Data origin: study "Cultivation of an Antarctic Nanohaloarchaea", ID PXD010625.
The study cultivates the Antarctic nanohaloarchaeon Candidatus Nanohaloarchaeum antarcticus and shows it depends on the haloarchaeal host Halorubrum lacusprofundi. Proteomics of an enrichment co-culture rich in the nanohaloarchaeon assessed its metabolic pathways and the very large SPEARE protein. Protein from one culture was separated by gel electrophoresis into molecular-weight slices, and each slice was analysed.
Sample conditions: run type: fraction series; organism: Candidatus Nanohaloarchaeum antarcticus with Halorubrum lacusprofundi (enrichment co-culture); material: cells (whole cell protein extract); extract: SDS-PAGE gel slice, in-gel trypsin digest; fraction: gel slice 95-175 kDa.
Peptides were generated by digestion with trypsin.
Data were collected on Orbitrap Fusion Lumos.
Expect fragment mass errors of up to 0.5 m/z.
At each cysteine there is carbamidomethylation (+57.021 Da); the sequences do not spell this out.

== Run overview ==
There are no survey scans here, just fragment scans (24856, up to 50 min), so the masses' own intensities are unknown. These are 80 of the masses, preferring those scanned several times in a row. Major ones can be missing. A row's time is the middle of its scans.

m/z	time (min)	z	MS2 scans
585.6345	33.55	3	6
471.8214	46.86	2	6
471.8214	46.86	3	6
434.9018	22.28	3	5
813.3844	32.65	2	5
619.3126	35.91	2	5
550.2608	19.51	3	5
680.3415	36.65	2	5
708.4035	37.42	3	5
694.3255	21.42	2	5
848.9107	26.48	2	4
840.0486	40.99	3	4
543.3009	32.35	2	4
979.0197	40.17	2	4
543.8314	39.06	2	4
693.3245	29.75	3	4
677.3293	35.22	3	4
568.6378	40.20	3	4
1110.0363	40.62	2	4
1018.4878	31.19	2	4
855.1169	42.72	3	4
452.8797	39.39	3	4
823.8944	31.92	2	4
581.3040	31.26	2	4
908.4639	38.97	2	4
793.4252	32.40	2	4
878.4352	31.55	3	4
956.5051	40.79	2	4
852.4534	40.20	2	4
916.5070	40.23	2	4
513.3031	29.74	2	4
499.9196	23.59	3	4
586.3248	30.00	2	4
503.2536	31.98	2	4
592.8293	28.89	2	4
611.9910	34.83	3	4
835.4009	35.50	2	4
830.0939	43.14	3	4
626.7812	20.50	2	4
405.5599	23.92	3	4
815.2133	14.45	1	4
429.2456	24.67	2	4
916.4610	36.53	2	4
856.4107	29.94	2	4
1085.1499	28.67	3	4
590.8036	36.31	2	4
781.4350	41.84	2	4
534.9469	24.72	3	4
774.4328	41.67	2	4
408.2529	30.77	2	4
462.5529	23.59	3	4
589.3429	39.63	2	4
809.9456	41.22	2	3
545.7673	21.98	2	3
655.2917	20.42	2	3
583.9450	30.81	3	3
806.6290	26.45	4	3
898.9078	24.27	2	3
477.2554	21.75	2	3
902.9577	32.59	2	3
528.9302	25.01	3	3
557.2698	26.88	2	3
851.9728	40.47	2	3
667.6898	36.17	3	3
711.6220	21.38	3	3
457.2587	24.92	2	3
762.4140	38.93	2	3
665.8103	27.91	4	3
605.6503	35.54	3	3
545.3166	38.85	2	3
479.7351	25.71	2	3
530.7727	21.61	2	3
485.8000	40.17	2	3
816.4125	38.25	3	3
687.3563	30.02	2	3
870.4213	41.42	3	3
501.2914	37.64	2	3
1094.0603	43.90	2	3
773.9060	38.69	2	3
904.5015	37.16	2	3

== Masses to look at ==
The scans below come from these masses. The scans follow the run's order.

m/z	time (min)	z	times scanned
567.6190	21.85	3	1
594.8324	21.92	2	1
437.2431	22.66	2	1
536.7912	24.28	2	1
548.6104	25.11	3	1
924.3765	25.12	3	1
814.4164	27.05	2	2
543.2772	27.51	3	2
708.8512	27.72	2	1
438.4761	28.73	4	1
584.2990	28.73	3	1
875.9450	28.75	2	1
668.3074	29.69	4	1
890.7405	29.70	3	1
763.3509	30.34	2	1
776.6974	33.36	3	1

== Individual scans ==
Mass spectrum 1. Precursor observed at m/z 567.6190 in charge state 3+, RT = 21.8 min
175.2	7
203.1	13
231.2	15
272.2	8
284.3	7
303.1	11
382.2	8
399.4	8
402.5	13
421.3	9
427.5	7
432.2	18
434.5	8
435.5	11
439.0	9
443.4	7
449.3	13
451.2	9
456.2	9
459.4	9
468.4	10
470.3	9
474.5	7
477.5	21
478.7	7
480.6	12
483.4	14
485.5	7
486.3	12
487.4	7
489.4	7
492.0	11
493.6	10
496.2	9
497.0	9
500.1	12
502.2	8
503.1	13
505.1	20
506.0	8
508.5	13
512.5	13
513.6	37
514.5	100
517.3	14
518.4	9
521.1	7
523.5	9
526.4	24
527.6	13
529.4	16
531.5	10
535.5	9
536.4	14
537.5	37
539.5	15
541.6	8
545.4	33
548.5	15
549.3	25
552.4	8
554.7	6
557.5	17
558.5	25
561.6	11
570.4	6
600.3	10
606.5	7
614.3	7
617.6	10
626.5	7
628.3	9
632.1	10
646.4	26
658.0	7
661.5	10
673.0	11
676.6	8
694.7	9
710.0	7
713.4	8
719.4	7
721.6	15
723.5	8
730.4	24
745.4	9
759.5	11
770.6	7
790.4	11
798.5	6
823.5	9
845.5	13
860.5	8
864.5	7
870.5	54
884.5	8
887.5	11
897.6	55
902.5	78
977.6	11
Annotated peaks: 303.1 -> y3 +GAR, 860.5 -> y9, 480.6 -> y10++ +V, 203.1 -> b2 +AM, 545.4 -> b6, 897.6 -> b10, 449.3 -> b10++, 443.4 -> y5-H2O, 723.5 -> b8-H2O, 561.6 -> precursor-H2O+++
Candidate peptides:
  AMDVGAPVVGLNDSAGAR picked at isotope +1	95%

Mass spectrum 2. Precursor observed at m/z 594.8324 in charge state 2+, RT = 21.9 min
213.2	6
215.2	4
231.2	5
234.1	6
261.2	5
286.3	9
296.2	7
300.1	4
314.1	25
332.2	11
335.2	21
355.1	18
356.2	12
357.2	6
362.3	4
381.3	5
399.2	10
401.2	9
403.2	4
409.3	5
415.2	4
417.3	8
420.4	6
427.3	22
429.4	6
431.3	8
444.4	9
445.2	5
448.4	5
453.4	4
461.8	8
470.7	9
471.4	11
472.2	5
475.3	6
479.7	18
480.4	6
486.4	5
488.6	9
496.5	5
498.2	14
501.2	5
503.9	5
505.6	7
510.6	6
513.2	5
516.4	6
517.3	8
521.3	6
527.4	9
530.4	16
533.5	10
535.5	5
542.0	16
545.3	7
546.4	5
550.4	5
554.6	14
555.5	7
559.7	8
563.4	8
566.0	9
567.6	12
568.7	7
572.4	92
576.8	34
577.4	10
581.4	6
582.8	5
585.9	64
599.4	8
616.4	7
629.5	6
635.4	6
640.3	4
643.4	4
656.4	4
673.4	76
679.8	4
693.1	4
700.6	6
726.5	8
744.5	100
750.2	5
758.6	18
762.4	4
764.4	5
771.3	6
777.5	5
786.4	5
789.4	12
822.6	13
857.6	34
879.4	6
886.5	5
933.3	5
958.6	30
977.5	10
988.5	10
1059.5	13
Annotated peaks: 475.3 -> y4, 572.4 -> y5 +P, 673.4 -> y6 +T, 744.5 -> y7 +A, 857.6 -> y8 +L, 958.6 -> y9 +T, 479.7 -> y9++, 530.4 -> y10++ +T, 231.2 -> b2 +ET, 332.2 -> b3 +T, 516.4 -> b5 +LA, 886.5 -> b9, 656.4 -> y6-NH3, 726.5 -> y7-H2O, 213.2 -> b2-H2O, 314.1 -> b3-H2O, 427.3 -> b4-H2O, 498.2 -> b5-H2O, 599.4 -> b6-H2O, 417.3 -> a4, 585.9 -> precursor-H2O++
Candidate peptides:
  ETTLATPATRK	99%

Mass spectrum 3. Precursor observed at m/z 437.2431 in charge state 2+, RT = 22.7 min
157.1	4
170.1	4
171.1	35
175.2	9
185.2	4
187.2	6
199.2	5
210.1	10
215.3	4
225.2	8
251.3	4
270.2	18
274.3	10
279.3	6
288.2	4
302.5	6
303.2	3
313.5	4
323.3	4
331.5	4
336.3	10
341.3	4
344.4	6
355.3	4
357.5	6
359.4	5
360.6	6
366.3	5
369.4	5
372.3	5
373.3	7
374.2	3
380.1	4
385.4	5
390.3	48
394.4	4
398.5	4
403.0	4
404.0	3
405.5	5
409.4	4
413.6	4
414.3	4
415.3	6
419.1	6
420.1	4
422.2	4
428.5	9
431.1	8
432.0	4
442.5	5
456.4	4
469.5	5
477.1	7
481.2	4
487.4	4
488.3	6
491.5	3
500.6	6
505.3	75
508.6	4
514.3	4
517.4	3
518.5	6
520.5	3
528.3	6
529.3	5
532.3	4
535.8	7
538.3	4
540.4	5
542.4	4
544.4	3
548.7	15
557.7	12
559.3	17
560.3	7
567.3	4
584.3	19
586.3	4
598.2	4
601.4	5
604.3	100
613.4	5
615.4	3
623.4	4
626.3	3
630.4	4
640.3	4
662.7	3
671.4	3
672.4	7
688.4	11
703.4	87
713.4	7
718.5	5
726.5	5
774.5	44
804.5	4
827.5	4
Annotated peaks: 175.2 -> y1 +R, 390.3 -> y4 +GTG, 505.3 -> y5 +D, 604.3 -> y6 +V, 703.4 -> y7 +V, 774.5 -> y8 +A, 171.1 -> b2 +VA, 270.2 -> b3 +V, 586.3 -> y6-H2O, 428.5 -> precursor-H2O++
Candidate peptides:
  VAVVDGTGR	99%

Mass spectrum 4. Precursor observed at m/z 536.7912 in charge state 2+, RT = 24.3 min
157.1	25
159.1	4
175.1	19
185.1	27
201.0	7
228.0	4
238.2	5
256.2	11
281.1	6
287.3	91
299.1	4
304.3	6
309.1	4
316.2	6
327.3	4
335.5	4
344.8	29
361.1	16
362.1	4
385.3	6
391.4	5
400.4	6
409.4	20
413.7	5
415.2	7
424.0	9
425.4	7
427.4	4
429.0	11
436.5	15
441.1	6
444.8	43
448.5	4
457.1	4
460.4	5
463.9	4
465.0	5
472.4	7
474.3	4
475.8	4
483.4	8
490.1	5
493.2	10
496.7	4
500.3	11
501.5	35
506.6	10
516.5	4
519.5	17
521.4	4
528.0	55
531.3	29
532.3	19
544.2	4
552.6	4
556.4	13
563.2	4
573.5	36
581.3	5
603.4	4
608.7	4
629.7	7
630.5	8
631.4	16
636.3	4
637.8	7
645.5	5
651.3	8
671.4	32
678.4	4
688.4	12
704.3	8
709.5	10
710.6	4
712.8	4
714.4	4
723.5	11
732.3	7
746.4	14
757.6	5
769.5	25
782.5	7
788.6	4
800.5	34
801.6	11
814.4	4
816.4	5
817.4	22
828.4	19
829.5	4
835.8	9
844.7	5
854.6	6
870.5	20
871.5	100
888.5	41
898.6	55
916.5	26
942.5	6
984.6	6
Annotated peaks: 175.1 -> y1 +R, 304.3 -> y2 +E, 460.4 -> y3 +R, 573.5 -> y4 +L, 287.3 -> y4++, 688.4 -> y5 +D, 344.8 -> y5++, 817.4 -> y6 +E, 409.4 -> y6++, 888.5 -> y7 +A, 444.8 -> y7++, 501.5 -> y8++ +L, 185.1 -> b2 +AL, 256.2 -> b3 +A, 500.3 -> b5 +ED, 769.5 -> b7 +LR, 898.6 -> b8 +E, 671.4 -> y5-NH3, 871.5 -> y7-NH3, 984.6 -> y8-NH3, 238.2 -> b3-H2O, 157.1 -> a2 or y1-H2O, 870.5 -> a8 or y7-H2O, 528.0 -> precursor-H2O++
Candidate peptides:
  ALAEDLRER	99%

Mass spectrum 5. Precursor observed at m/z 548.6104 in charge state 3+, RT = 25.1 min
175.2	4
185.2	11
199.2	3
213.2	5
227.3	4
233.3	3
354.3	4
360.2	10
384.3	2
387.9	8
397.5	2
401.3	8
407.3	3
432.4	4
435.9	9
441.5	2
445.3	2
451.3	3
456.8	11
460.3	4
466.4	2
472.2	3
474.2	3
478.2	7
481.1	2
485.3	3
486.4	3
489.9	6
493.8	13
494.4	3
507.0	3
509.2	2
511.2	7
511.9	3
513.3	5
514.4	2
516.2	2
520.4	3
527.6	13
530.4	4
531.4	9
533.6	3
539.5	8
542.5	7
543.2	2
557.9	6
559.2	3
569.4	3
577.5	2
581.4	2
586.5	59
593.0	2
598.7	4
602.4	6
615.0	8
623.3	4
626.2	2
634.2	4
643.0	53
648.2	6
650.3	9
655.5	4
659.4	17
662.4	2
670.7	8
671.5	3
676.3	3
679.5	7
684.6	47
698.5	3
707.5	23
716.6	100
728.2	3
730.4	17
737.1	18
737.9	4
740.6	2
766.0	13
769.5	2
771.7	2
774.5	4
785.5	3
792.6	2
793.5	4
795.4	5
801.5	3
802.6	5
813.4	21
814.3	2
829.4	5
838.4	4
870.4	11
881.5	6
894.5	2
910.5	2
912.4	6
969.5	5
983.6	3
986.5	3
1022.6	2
Annotated peaks: 175.2 -> y1 +R, 460.3 -> y3 +RE, 774.5 -> y6 +QEG, 986.5 -> y8 +PD, 493.8 -> y8++, 586.5 -> y10++ +GQ, 643.0 -> y11++ +I, 716.6 -> y12++ +M(ox), 766.0 -> y13++ +V, 213.2 -> b2 +LV, 360.2 -> b3 +M(ox), 530.4 -> b5 +IG, 870.4 -> b8 +QPD, 435.9 -> b8++, 670.7 -> b12++, 707.5 -> y12-H2O++, 185.2 -> a2
Candidate peptides:
  LVM(ox)IGQPDQEGRER	99%

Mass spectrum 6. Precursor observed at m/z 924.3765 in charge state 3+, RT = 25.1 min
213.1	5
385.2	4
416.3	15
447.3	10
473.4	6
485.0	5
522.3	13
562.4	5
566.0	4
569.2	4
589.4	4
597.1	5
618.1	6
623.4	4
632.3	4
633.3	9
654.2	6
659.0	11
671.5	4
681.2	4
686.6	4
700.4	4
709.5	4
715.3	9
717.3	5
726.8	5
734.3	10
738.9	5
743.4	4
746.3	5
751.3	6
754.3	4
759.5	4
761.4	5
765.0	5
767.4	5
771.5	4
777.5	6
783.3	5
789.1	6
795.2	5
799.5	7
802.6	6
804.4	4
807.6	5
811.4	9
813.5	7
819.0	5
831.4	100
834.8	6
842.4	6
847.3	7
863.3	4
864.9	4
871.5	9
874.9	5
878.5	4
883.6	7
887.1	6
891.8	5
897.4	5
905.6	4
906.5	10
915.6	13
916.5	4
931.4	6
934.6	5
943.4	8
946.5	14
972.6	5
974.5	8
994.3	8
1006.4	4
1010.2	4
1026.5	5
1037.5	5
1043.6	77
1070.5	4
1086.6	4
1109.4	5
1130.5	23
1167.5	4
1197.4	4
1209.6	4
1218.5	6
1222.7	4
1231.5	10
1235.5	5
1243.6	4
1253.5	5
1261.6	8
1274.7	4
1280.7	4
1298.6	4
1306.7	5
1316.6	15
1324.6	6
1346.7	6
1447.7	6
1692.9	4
Annotated peaks: 447.3 -> y5, 633.3 -> y7 +AD, 734.3 -> y8 +T, 831.4 -> y9 +P, 416.3 -> y9++, 946.5 -> y10 +D, 1043.6 -> y11 +P, 522.3 -> y11++, 1130.5 -> y12 +S, 1231.5 -> y13 +T, 1346.7 -> y14 +D, 1447.7 -> y15 +T, 751.3 -> b8, 994.3 -> b10 +NE, 1109.4 -> b11 +D, 1253.5 -> b13 +SG, 1324.6 -> b14 +A, 864.9 -> b18++, 717.3 -> y8-NH3, 1026.5 -> y11-NH3, 715.3 -> y15-H2O++, 847.3 -> b9-H2O, 1235.5 -> b13-H2O, 1261.6 -> b27-H2O++
Candidate peptides:
  FGGSATDDNEDSGATDTSPDPTADASGGR	99%

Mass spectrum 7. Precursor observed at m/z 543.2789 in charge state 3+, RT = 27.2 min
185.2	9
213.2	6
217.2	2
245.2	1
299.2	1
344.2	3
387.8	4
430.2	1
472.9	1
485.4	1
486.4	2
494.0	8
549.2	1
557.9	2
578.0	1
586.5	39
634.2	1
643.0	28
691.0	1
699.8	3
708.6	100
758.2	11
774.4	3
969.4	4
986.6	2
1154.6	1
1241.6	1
Against scan 5, this peptide measures about 15.99 Da lighter. Shared peaks include scan 5's b2, y6, y8, y8++, y10++ and y11++. Shifted by that mass, divided by the ion's charge: scan 5's b3 to 344.2, y12++ to 708.6, y13++ to 758.2.
Annotated peaks: 774.4 -> y6, 387.8 -> y6++, 986.6 -> y8 +PD, 494.0 -> y8++, 586.5 -> y10++ +GQ, 643.0 -> y11++ +I, 708.6 -> y12++ +M, 758.2 -> y13++ +V, 213.2 -> b2 +LV, 344.2 -> b3 +M, 969.4 -> y8-NH3, 185.2 -> a2
Candidate peptides:
  LVMIGQPDQEGRER	99%

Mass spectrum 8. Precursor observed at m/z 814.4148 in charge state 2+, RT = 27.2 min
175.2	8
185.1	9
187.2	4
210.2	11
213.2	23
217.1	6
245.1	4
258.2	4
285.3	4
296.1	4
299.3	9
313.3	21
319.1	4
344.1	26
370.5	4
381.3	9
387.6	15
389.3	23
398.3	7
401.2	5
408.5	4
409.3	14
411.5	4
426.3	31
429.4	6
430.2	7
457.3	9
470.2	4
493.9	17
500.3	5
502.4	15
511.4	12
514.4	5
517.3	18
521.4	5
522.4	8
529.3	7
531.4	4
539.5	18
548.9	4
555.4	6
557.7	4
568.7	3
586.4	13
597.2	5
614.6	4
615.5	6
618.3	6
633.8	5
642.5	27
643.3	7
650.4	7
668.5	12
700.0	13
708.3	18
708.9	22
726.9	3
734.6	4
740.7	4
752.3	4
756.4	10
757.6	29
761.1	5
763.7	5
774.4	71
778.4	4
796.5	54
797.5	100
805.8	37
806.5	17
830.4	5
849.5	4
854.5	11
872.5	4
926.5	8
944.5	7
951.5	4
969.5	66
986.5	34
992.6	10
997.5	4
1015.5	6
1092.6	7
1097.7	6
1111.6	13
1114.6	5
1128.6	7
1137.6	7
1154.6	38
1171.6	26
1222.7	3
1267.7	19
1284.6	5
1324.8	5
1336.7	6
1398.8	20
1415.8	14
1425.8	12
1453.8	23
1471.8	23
The same neutral mass as scan 7, at another charge and at about the same time. Recurring here: that scan's b2, y6, y8, y8++, y10++ and y12++.
Annotated peaks: 175.2 -> y1 +R, 517.3 -> y4 +GRE, 774.4 -> y6 +QE, 986.5 -> y8 +PD, 493.9 -> y8++, 1114.6 -> y9 +Q, 1171.6 -> y10 +G, 586.4 -> y10++, 1284.6 -> y11 +I, 1415.8 -> y12 +M, 708.3 -> y12++, 213.2 -> b2 +LV, 457.3 -> b4 +MI, 514.4 -> b5 +G, 642.5 -> b6 +Q, 854.5 -> b8 +PD, 1111.6 -> b10 +QE, 1324.8 -> b12 +GR, 1453.8 -> b13 +E, 500.3 -> y4-NH3, 756.4 -> y6-H2O, 872.5 -> y7-NH3, 1154.6 -> y10-NH3, 1267.7 -> y11-NH3, 1398.8 -> y12-NH3, 185.1 -> a2, 429.4 -> a4, 1425.8 -> a13, 805.8 -> precursor-H2O++
Candidate peptides:
  LVMIGQPDQEGRER	99%

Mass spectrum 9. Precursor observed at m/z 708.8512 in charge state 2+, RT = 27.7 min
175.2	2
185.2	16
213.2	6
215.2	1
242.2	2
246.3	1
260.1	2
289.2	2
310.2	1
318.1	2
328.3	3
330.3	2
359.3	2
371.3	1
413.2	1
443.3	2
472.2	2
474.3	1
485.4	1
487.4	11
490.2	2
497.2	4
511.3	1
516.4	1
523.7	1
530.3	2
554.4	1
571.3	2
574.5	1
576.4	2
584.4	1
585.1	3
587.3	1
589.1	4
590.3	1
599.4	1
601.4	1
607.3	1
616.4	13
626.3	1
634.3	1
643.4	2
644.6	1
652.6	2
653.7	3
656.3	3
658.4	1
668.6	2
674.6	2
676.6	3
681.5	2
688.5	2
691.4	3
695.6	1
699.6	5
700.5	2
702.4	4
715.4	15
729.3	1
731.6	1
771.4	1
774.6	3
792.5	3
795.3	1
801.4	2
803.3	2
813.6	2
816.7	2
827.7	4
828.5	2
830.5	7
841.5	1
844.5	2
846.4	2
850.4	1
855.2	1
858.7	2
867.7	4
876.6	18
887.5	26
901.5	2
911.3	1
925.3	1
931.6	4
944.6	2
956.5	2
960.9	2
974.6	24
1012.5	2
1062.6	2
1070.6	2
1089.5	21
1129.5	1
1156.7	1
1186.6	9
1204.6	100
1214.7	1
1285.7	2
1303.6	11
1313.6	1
Annotated peaks: 359.3 -> y3 +IAR, 487.4 -> y5 +GA, 616.4 -> y6 +E, 715.4 -> y7 +V, 830.5 -> y8 +D, 887.5 -> y9 +G, 974.6 -> y10 +S, 1089.5 -> y11 +D, 1204.6 -> y12 +D, 1303.6 -> y13 +V, 213.2 -> b2 +IV, 328.3 -> b3 +D, 702.4 -> b7, 956.5 -> y10-H2O, 1186.6 -> y12-H2O, 185.2 -> a2
Candidate peptides:
  IVDDSGDVEGAIAR	99%

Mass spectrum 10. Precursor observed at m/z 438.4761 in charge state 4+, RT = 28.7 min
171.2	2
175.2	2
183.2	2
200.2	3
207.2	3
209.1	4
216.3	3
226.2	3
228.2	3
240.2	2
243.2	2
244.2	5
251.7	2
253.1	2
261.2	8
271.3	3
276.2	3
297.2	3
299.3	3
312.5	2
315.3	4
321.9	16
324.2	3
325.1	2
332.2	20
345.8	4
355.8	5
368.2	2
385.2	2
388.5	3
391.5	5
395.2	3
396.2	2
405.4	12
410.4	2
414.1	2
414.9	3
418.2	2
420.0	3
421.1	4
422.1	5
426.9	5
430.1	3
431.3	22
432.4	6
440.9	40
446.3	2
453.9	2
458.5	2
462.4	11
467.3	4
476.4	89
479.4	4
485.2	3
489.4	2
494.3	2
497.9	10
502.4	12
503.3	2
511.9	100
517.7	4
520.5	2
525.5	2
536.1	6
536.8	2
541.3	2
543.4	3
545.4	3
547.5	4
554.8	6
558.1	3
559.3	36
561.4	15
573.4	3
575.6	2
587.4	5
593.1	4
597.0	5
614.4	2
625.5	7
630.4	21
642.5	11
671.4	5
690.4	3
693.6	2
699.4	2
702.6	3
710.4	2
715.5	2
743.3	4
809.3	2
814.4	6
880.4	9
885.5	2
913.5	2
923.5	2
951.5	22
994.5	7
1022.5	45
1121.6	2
Annotated peaks: 261.2 -> y2 +NK, 332.2 -> y3 +A, 431.3 -> y4 +V, 502.4 -> y5 +A, 559.3 -> y6 +G, 630.4 -> y7 +A, 209.1 -> b2 +AH, 324.2 -> b3 +D, 809.3 -> b7, 405.4 -> b7++, 880.4 -> b8 +A, 951.5 -> b9 +A, 476.4 -> b9++, 1022.5 -> b10 +A, 511.9 -> b10++, 1121.6 -> b11 +V, 561.4 -> b11++, 597.0 -> b12++ +A, 625.5 -> b13++ +G, 497.9 -> b16+++ +AVA, 244.2 -> y2-NH3, 440.9 -> b8++ or b14+++, 432.4 -> y4 13C, 503.3 -> y5 13C
Candidate peptides:
  AHDDRDVAAAVAGAVANK	99%

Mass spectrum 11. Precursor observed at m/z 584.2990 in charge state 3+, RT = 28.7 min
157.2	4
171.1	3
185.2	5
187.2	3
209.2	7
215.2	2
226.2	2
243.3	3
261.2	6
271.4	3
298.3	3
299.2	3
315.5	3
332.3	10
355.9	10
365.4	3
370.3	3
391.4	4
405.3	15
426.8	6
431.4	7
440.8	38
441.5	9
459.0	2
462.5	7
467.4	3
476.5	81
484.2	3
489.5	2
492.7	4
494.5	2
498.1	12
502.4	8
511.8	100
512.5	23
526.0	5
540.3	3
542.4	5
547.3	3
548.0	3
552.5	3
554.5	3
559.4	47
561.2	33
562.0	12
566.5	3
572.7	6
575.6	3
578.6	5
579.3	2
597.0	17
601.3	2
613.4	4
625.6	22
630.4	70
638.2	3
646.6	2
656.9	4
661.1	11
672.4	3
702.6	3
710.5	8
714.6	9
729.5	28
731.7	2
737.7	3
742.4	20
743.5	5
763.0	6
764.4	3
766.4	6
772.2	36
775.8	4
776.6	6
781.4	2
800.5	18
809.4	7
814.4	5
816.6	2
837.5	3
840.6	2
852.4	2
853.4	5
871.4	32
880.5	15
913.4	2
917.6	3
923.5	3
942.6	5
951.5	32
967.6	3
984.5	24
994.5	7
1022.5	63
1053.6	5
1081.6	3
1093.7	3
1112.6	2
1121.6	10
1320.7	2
The same neutral mass as scan 10, in a different charge state and at about the same time. Shared peaks include that scan's b12++, b13++, y2, y3, y4, y5, y6 and y7.
Annotated peaks: 261.2 -> y2 +NK, 332.3 -> y3 +A, 431.4 -> y4 +V, 502.4 -> y5 +A, 559.4 -> y6 +G, 630.4 -> y7 +A, 729.5 -> y8 +V, 800.5 -> y9 +A, 871.4 -> y10 +A, 942.6 -> y11 +A, 714.6 -> y15++, 772.2 -> y16++ +D, 840.6 -> y17++ +H, 209.2 -> b2 +AH, 355.9 -> b6++, 809.4 -> b7 +V, 405.3 -> b7++, 880.5 -> b8 +A, 440.8 -> b8++, 951.5 -> b9 +A, 476.5 -> b9++, 1022.5 -> b10 +A, 511.8 -> b10++, 1121.6 -> b11 +V, 561.2 -> b11++, 597.0 -> b12++ +A, 625.6 -> b13++ +G, 1320.7 -> b14 +A, 661.1 -> b14++, 613.4 -> y7-NH3
Candidate peptides:
  AHDDRDVAAAVAGAVANK	99%

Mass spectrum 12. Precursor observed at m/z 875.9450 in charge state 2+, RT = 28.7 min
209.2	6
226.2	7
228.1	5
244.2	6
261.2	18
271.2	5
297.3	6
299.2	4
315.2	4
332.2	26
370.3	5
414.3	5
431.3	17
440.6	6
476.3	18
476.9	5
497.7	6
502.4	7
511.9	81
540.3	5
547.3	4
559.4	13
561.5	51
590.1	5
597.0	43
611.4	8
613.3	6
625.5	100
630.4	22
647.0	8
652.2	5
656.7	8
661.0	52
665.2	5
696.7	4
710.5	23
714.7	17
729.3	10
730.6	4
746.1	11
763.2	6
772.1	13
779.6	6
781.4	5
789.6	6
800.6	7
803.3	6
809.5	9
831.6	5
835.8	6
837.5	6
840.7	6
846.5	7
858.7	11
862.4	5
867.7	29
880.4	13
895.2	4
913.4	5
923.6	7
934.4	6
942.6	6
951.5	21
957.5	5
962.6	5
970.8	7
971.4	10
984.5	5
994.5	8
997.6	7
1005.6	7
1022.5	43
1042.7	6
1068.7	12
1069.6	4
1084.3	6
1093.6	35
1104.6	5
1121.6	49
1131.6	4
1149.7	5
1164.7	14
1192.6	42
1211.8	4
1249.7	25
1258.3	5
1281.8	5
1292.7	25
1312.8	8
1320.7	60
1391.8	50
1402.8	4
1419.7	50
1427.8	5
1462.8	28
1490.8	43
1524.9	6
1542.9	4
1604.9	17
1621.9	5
Same neutral mass as scan 10, at another charge and at about the same time. Recurring here: that scan's b12++, b13++, y2, y3, y4, y5, y6 and y7.
Annotated peaks: 261.2 -> y2 +NK, 332.2 -> y3 +A, 431.3 -> y4 +V, 502.4 -> y5 +A, 559.4 -> y6 +G, 630.4 -> y7 +A, 729.3 -> y8 +V, 800.6 -> y9 +A, 942.6 -> y11 +AA, 1312.8 -> y14 +RDV, 1427.8 -> y15 +D, 714.7 -> y15++, 1542.9 -> y16 +D, 772.1 -> y16++, 209.2 -> b2 +AH, 809.5 -> b7, 880.4 -> b8 +A, 951.5 -> b9 +A, 476.3 -> b9++, 1022.5 -> b10 +A, 511.9 -> b10++, 1121.6 -> b11 +V, 561.5 -> b11++, 1192.6 -> b12 +A, 597.0 -> b12++, 1249.7 -> b13 +G, 625.5 -> b13++, 1320.7 -> b14 +A, 661.0 -> b14++, 1419.7 -> b15 +V, 1490.8 -> b16 +A, 746.1 -> b16++, 1604.9 -> b17 +N, 244.2 -> y2-NH3, 315.2 -> y3-NH3, 414.3 -> y4-NH3, 613.3 -> y7-NH3, 1524.9 -> y16-H2O, 862.4 -> b8-H2O, 934.4 -> b9-NH3, 1005.6 -> b10-NH3, 1104.6 -> b11-NH3, 1402.8 -> b15-NH3, 781.4 -> a7, 994.5 -> a10, 1093.6 -> a11, 1164.7 -> a12, 1292.7 -> a14, 1391.8 -> a15, 1462.8 -> a16, 710.5 -> b15++ or b6
Candidate peptides:
  AHDDRDVAAAVAGAVANK	99%

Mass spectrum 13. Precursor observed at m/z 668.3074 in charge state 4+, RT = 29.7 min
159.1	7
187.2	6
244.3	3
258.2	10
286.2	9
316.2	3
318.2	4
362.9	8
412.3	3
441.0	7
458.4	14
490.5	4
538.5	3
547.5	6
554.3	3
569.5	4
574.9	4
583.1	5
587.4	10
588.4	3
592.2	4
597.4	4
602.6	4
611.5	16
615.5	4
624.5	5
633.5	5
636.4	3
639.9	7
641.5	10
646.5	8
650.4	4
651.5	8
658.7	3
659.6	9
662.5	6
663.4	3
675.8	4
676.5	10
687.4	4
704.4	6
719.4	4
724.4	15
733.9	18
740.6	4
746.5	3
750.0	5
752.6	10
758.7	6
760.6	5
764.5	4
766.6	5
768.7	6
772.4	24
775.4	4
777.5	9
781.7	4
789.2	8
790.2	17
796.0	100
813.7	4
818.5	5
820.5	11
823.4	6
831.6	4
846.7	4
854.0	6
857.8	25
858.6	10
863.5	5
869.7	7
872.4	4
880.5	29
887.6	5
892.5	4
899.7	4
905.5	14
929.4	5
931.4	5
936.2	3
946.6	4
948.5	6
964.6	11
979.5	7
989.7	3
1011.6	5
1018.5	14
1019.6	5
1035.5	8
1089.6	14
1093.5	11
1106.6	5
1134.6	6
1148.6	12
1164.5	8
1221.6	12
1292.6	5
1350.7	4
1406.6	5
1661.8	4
Annotated peaks: 458.4 -> y4, 587.4 -> y5 +E, 724.4 -> y6 +H, 823.4 -> y7 +V, 412.3 -> y7++, 880.5 -> y8 +G, 979.5 -> y9 +V, 1093.5 -> y10 +N, 1164.5 -> y11 +A, 1221.6 -> y12 +G, 611.5 -> y12++, 1350.7 -> y13 +E, 675.8 -> y13++, 936.2 -> y17++, 733.9 -> y20+++ +GDR, 796.0 -> y22+++ +AD, 857.8 -> y23+++ +W, 286.2 -> b2 +VW, 1134.6 -> b10, 863.5 -> y8-NH3, 1148.6 -> y21-H2O++, 258.2 -> a2, 772.4 -> a7 or y21+++, 159.1 -> Imm-W, 588.4 -> y5 13C
Candidate peptides:
  VWADGDRGNYWEGANVGVHEPGER	99%

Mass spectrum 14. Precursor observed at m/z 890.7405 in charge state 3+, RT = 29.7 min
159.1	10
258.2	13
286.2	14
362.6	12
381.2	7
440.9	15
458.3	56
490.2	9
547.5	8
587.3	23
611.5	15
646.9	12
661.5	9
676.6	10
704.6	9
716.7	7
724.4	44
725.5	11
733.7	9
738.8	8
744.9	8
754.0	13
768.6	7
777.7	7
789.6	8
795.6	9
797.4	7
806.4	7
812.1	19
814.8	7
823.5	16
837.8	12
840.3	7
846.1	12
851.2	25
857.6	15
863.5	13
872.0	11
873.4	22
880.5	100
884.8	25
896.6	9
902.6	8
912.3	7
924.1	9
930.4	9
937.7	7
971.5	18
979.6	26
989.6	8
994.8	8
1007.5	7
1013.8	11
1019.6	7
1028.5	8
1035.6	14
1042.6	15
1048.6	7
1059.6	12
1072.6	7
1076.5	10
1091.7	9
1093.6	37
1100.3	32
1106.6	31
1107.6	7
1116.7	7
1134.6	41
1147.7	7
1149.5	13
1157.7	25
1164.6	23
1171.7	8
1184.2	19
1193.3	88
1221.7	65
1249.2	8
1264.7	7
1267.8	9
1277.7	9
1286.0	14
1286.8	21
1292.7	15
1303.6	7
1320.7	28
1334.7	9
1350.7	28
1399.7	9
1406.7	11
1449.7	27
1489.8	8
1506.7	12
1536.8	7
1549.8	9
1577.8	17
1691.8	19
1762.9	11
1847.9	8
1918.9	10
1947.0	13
Same neutral mass as scan 13, at another charge and at about the same time. Shared peaks include that scan's y7, y8, y9, y10, y11, y12, y12++ and y13.
Annotated peaks: 458.3 -> y4, 587.3 -> y5 +E, 724.4 -> y6 +H, 823.5 -> y7 +V, 880.5 -> y8 +G, 440.9 -> y8++, 979.6 -> y9 +V, 1093.6 -> y10 +N, 547.5 -> y10++, 1164.6 -> y11 +A, 1221.7 -> y12 +G, 611.5 -> y12++, 1350.7 -> y13 +E, 1536.8 -> y14 +W, 1100.3 -> y20++, 1157.7 -> y21++ +D, 1193.3 -> y22++ +A, 1286.0 -> y23++ +W, 286.2 -> b2 +VW, 971.5 -> b9, 1134.6 -> b10 +Y, 1320.7 -> b11 +W, 1449.7 -> b12 +E, 1506.7 -> b13 +G, 754.0 -> b13++, 1577.8 -> b14 +A, 789.6 -> b14++, 1691.8 -> b15 +N, 1847.9 -> b17 +VG, 1947.0 -> b18 +V, 1042.6 -> b19++ +H, 806.4 -> y7-NH3, 863.5 -> y8-NH3, 1076.5 -> y10-NH3, 1147.7 -> y11-NH3, 1116.7 -> b10-H2O, 1303.6 -> b11-NH3, 1489.8 -> b13-NH3, 744.9 -> b13-H2O++, 258.2 -> a2, 1292.7 -> a11, 1106.6 -> a10 or b20++, 1184.2 -> b22++ or y22-H2O++, 884.8 -> precursor-H2O+++, 159.1 -> Imm-W
Candidate peptides:
  VWADGDRGNYWEGANVGVHEPGER	99%

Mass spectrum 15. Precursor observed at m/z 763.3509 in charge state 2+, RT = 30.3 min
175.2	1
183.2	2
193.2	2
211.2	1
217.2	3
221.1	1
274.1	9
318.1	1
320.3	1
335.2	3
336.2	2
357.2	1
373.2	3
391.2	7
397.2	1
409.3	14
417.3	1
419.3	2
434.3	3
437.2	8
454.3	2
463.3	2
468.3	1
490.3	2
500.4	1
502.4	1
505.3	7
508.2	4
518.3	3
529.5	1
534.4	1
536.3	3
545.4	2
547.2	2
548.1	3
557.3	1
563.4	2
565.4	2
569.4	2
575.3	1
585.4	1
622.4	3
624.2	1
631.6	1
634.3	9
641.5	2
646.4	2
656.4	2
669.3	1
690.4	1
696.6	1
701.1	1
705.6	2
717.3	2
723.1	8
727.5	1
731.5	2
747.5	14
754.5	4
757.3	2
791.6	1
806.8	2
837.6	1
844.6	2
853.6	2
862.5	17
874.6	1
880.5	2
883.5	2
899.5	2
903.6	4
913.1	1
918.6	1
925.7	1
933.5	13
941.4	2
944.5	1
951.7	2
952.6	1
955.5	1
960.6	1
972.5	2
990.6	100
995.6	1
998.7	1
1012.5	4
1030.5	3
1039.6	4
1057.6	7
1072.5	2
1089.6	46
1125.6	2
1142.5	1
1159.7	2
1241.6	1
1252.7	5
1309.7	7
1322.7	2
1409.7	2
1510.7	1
Annotated peaks: 335.2 -> y2 +CR, 434.3 -> y3 +V, 505.3 -> y4 +A, 634.3 -> y5 +E, 747.5 -> y6 +I, 862.5 -> y7 +D, 933.5 -> y8 +A, 990.6 -> y9 +G, 1089.6 -> y10 +V, 1252.7 -> y11 +Y, 1309.7 -> y12 +G, 217.2 -> b2 +TD, 274.1 -> b3 +G, 437.2 -> b4 +Y, 536.3 -> b5 +V, 518.3 -> b5-H2O, 409.3 -> a4, 508.2 -> a5, 754.5 -> precursor-H2O++
Candidate peptides:
  TDGYVGADIEAVCR	99%

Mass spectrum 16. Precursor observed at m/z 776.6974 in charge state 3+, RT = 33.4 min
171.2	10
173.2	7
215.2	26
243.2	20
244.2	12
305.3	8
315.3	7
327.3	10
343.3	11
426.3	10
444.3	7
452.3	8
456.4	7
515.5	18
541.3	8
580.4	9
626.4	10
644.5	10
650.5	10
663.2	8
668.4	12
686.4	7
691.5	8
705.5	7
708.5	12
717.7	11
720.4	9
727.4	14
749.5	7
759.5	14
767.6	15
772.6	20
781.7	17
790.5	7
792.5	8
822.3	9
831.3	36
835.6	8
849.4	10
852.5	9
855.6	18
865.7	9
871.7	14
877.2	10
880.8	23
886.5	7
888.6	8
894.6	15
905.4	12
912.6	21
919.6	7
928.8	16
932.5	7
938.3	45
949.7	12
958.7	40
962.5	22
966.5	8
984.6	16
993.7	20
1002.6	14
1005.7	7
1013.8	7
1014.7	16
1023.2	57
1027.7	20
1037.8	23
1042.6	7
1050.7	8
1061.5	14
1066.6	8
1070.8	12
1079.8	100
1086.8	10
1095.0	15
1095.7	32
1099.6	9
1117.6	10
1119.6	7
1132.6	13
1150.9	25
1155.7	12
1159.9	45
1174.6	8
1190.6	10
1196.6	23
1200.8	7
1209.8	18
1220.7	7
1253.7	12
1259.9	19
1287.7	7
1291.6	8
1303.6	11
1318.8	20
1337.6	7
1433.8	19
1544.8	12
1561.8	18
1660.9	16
Annotated peaks: no ion series assigned
Candidate peptides: no confident match

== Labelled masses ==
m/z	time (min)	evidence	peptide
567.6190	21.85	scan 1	AMDVGAPVVGLNDSAGAR picked at isotope +1
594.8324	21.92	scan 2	ETTLATPATRK
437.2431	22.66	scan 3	VAVVDGTGR
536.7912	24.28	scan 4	ALAEDLRER
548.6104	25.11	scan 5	LVM(ox)IGQPDQEGRER
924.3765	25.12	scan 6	FGGSATDDNEDSGATDTSPDPTADASGGR
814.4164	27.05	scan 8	LVMIGQPDQEGRER
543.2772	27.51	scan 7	LVMIGQPDQEGRER
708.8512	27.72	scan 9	IVDDSGDVEGAIAR
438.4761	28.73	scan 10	AHDDRDVAAAVAGAVANK
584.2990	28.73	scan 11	AHDDRDVAAAVAGAVANK
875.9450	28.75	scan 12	AHDDRDVAAAVAGAVANK
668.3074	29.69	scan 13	VWADGDRGNYWEGANVGVHEPGER
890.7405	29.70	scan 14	VWADGDRGNYWEGANVGVHEPGER
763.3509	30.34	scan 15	TDGYVGADIEAVCR
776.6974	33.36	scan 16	unassigned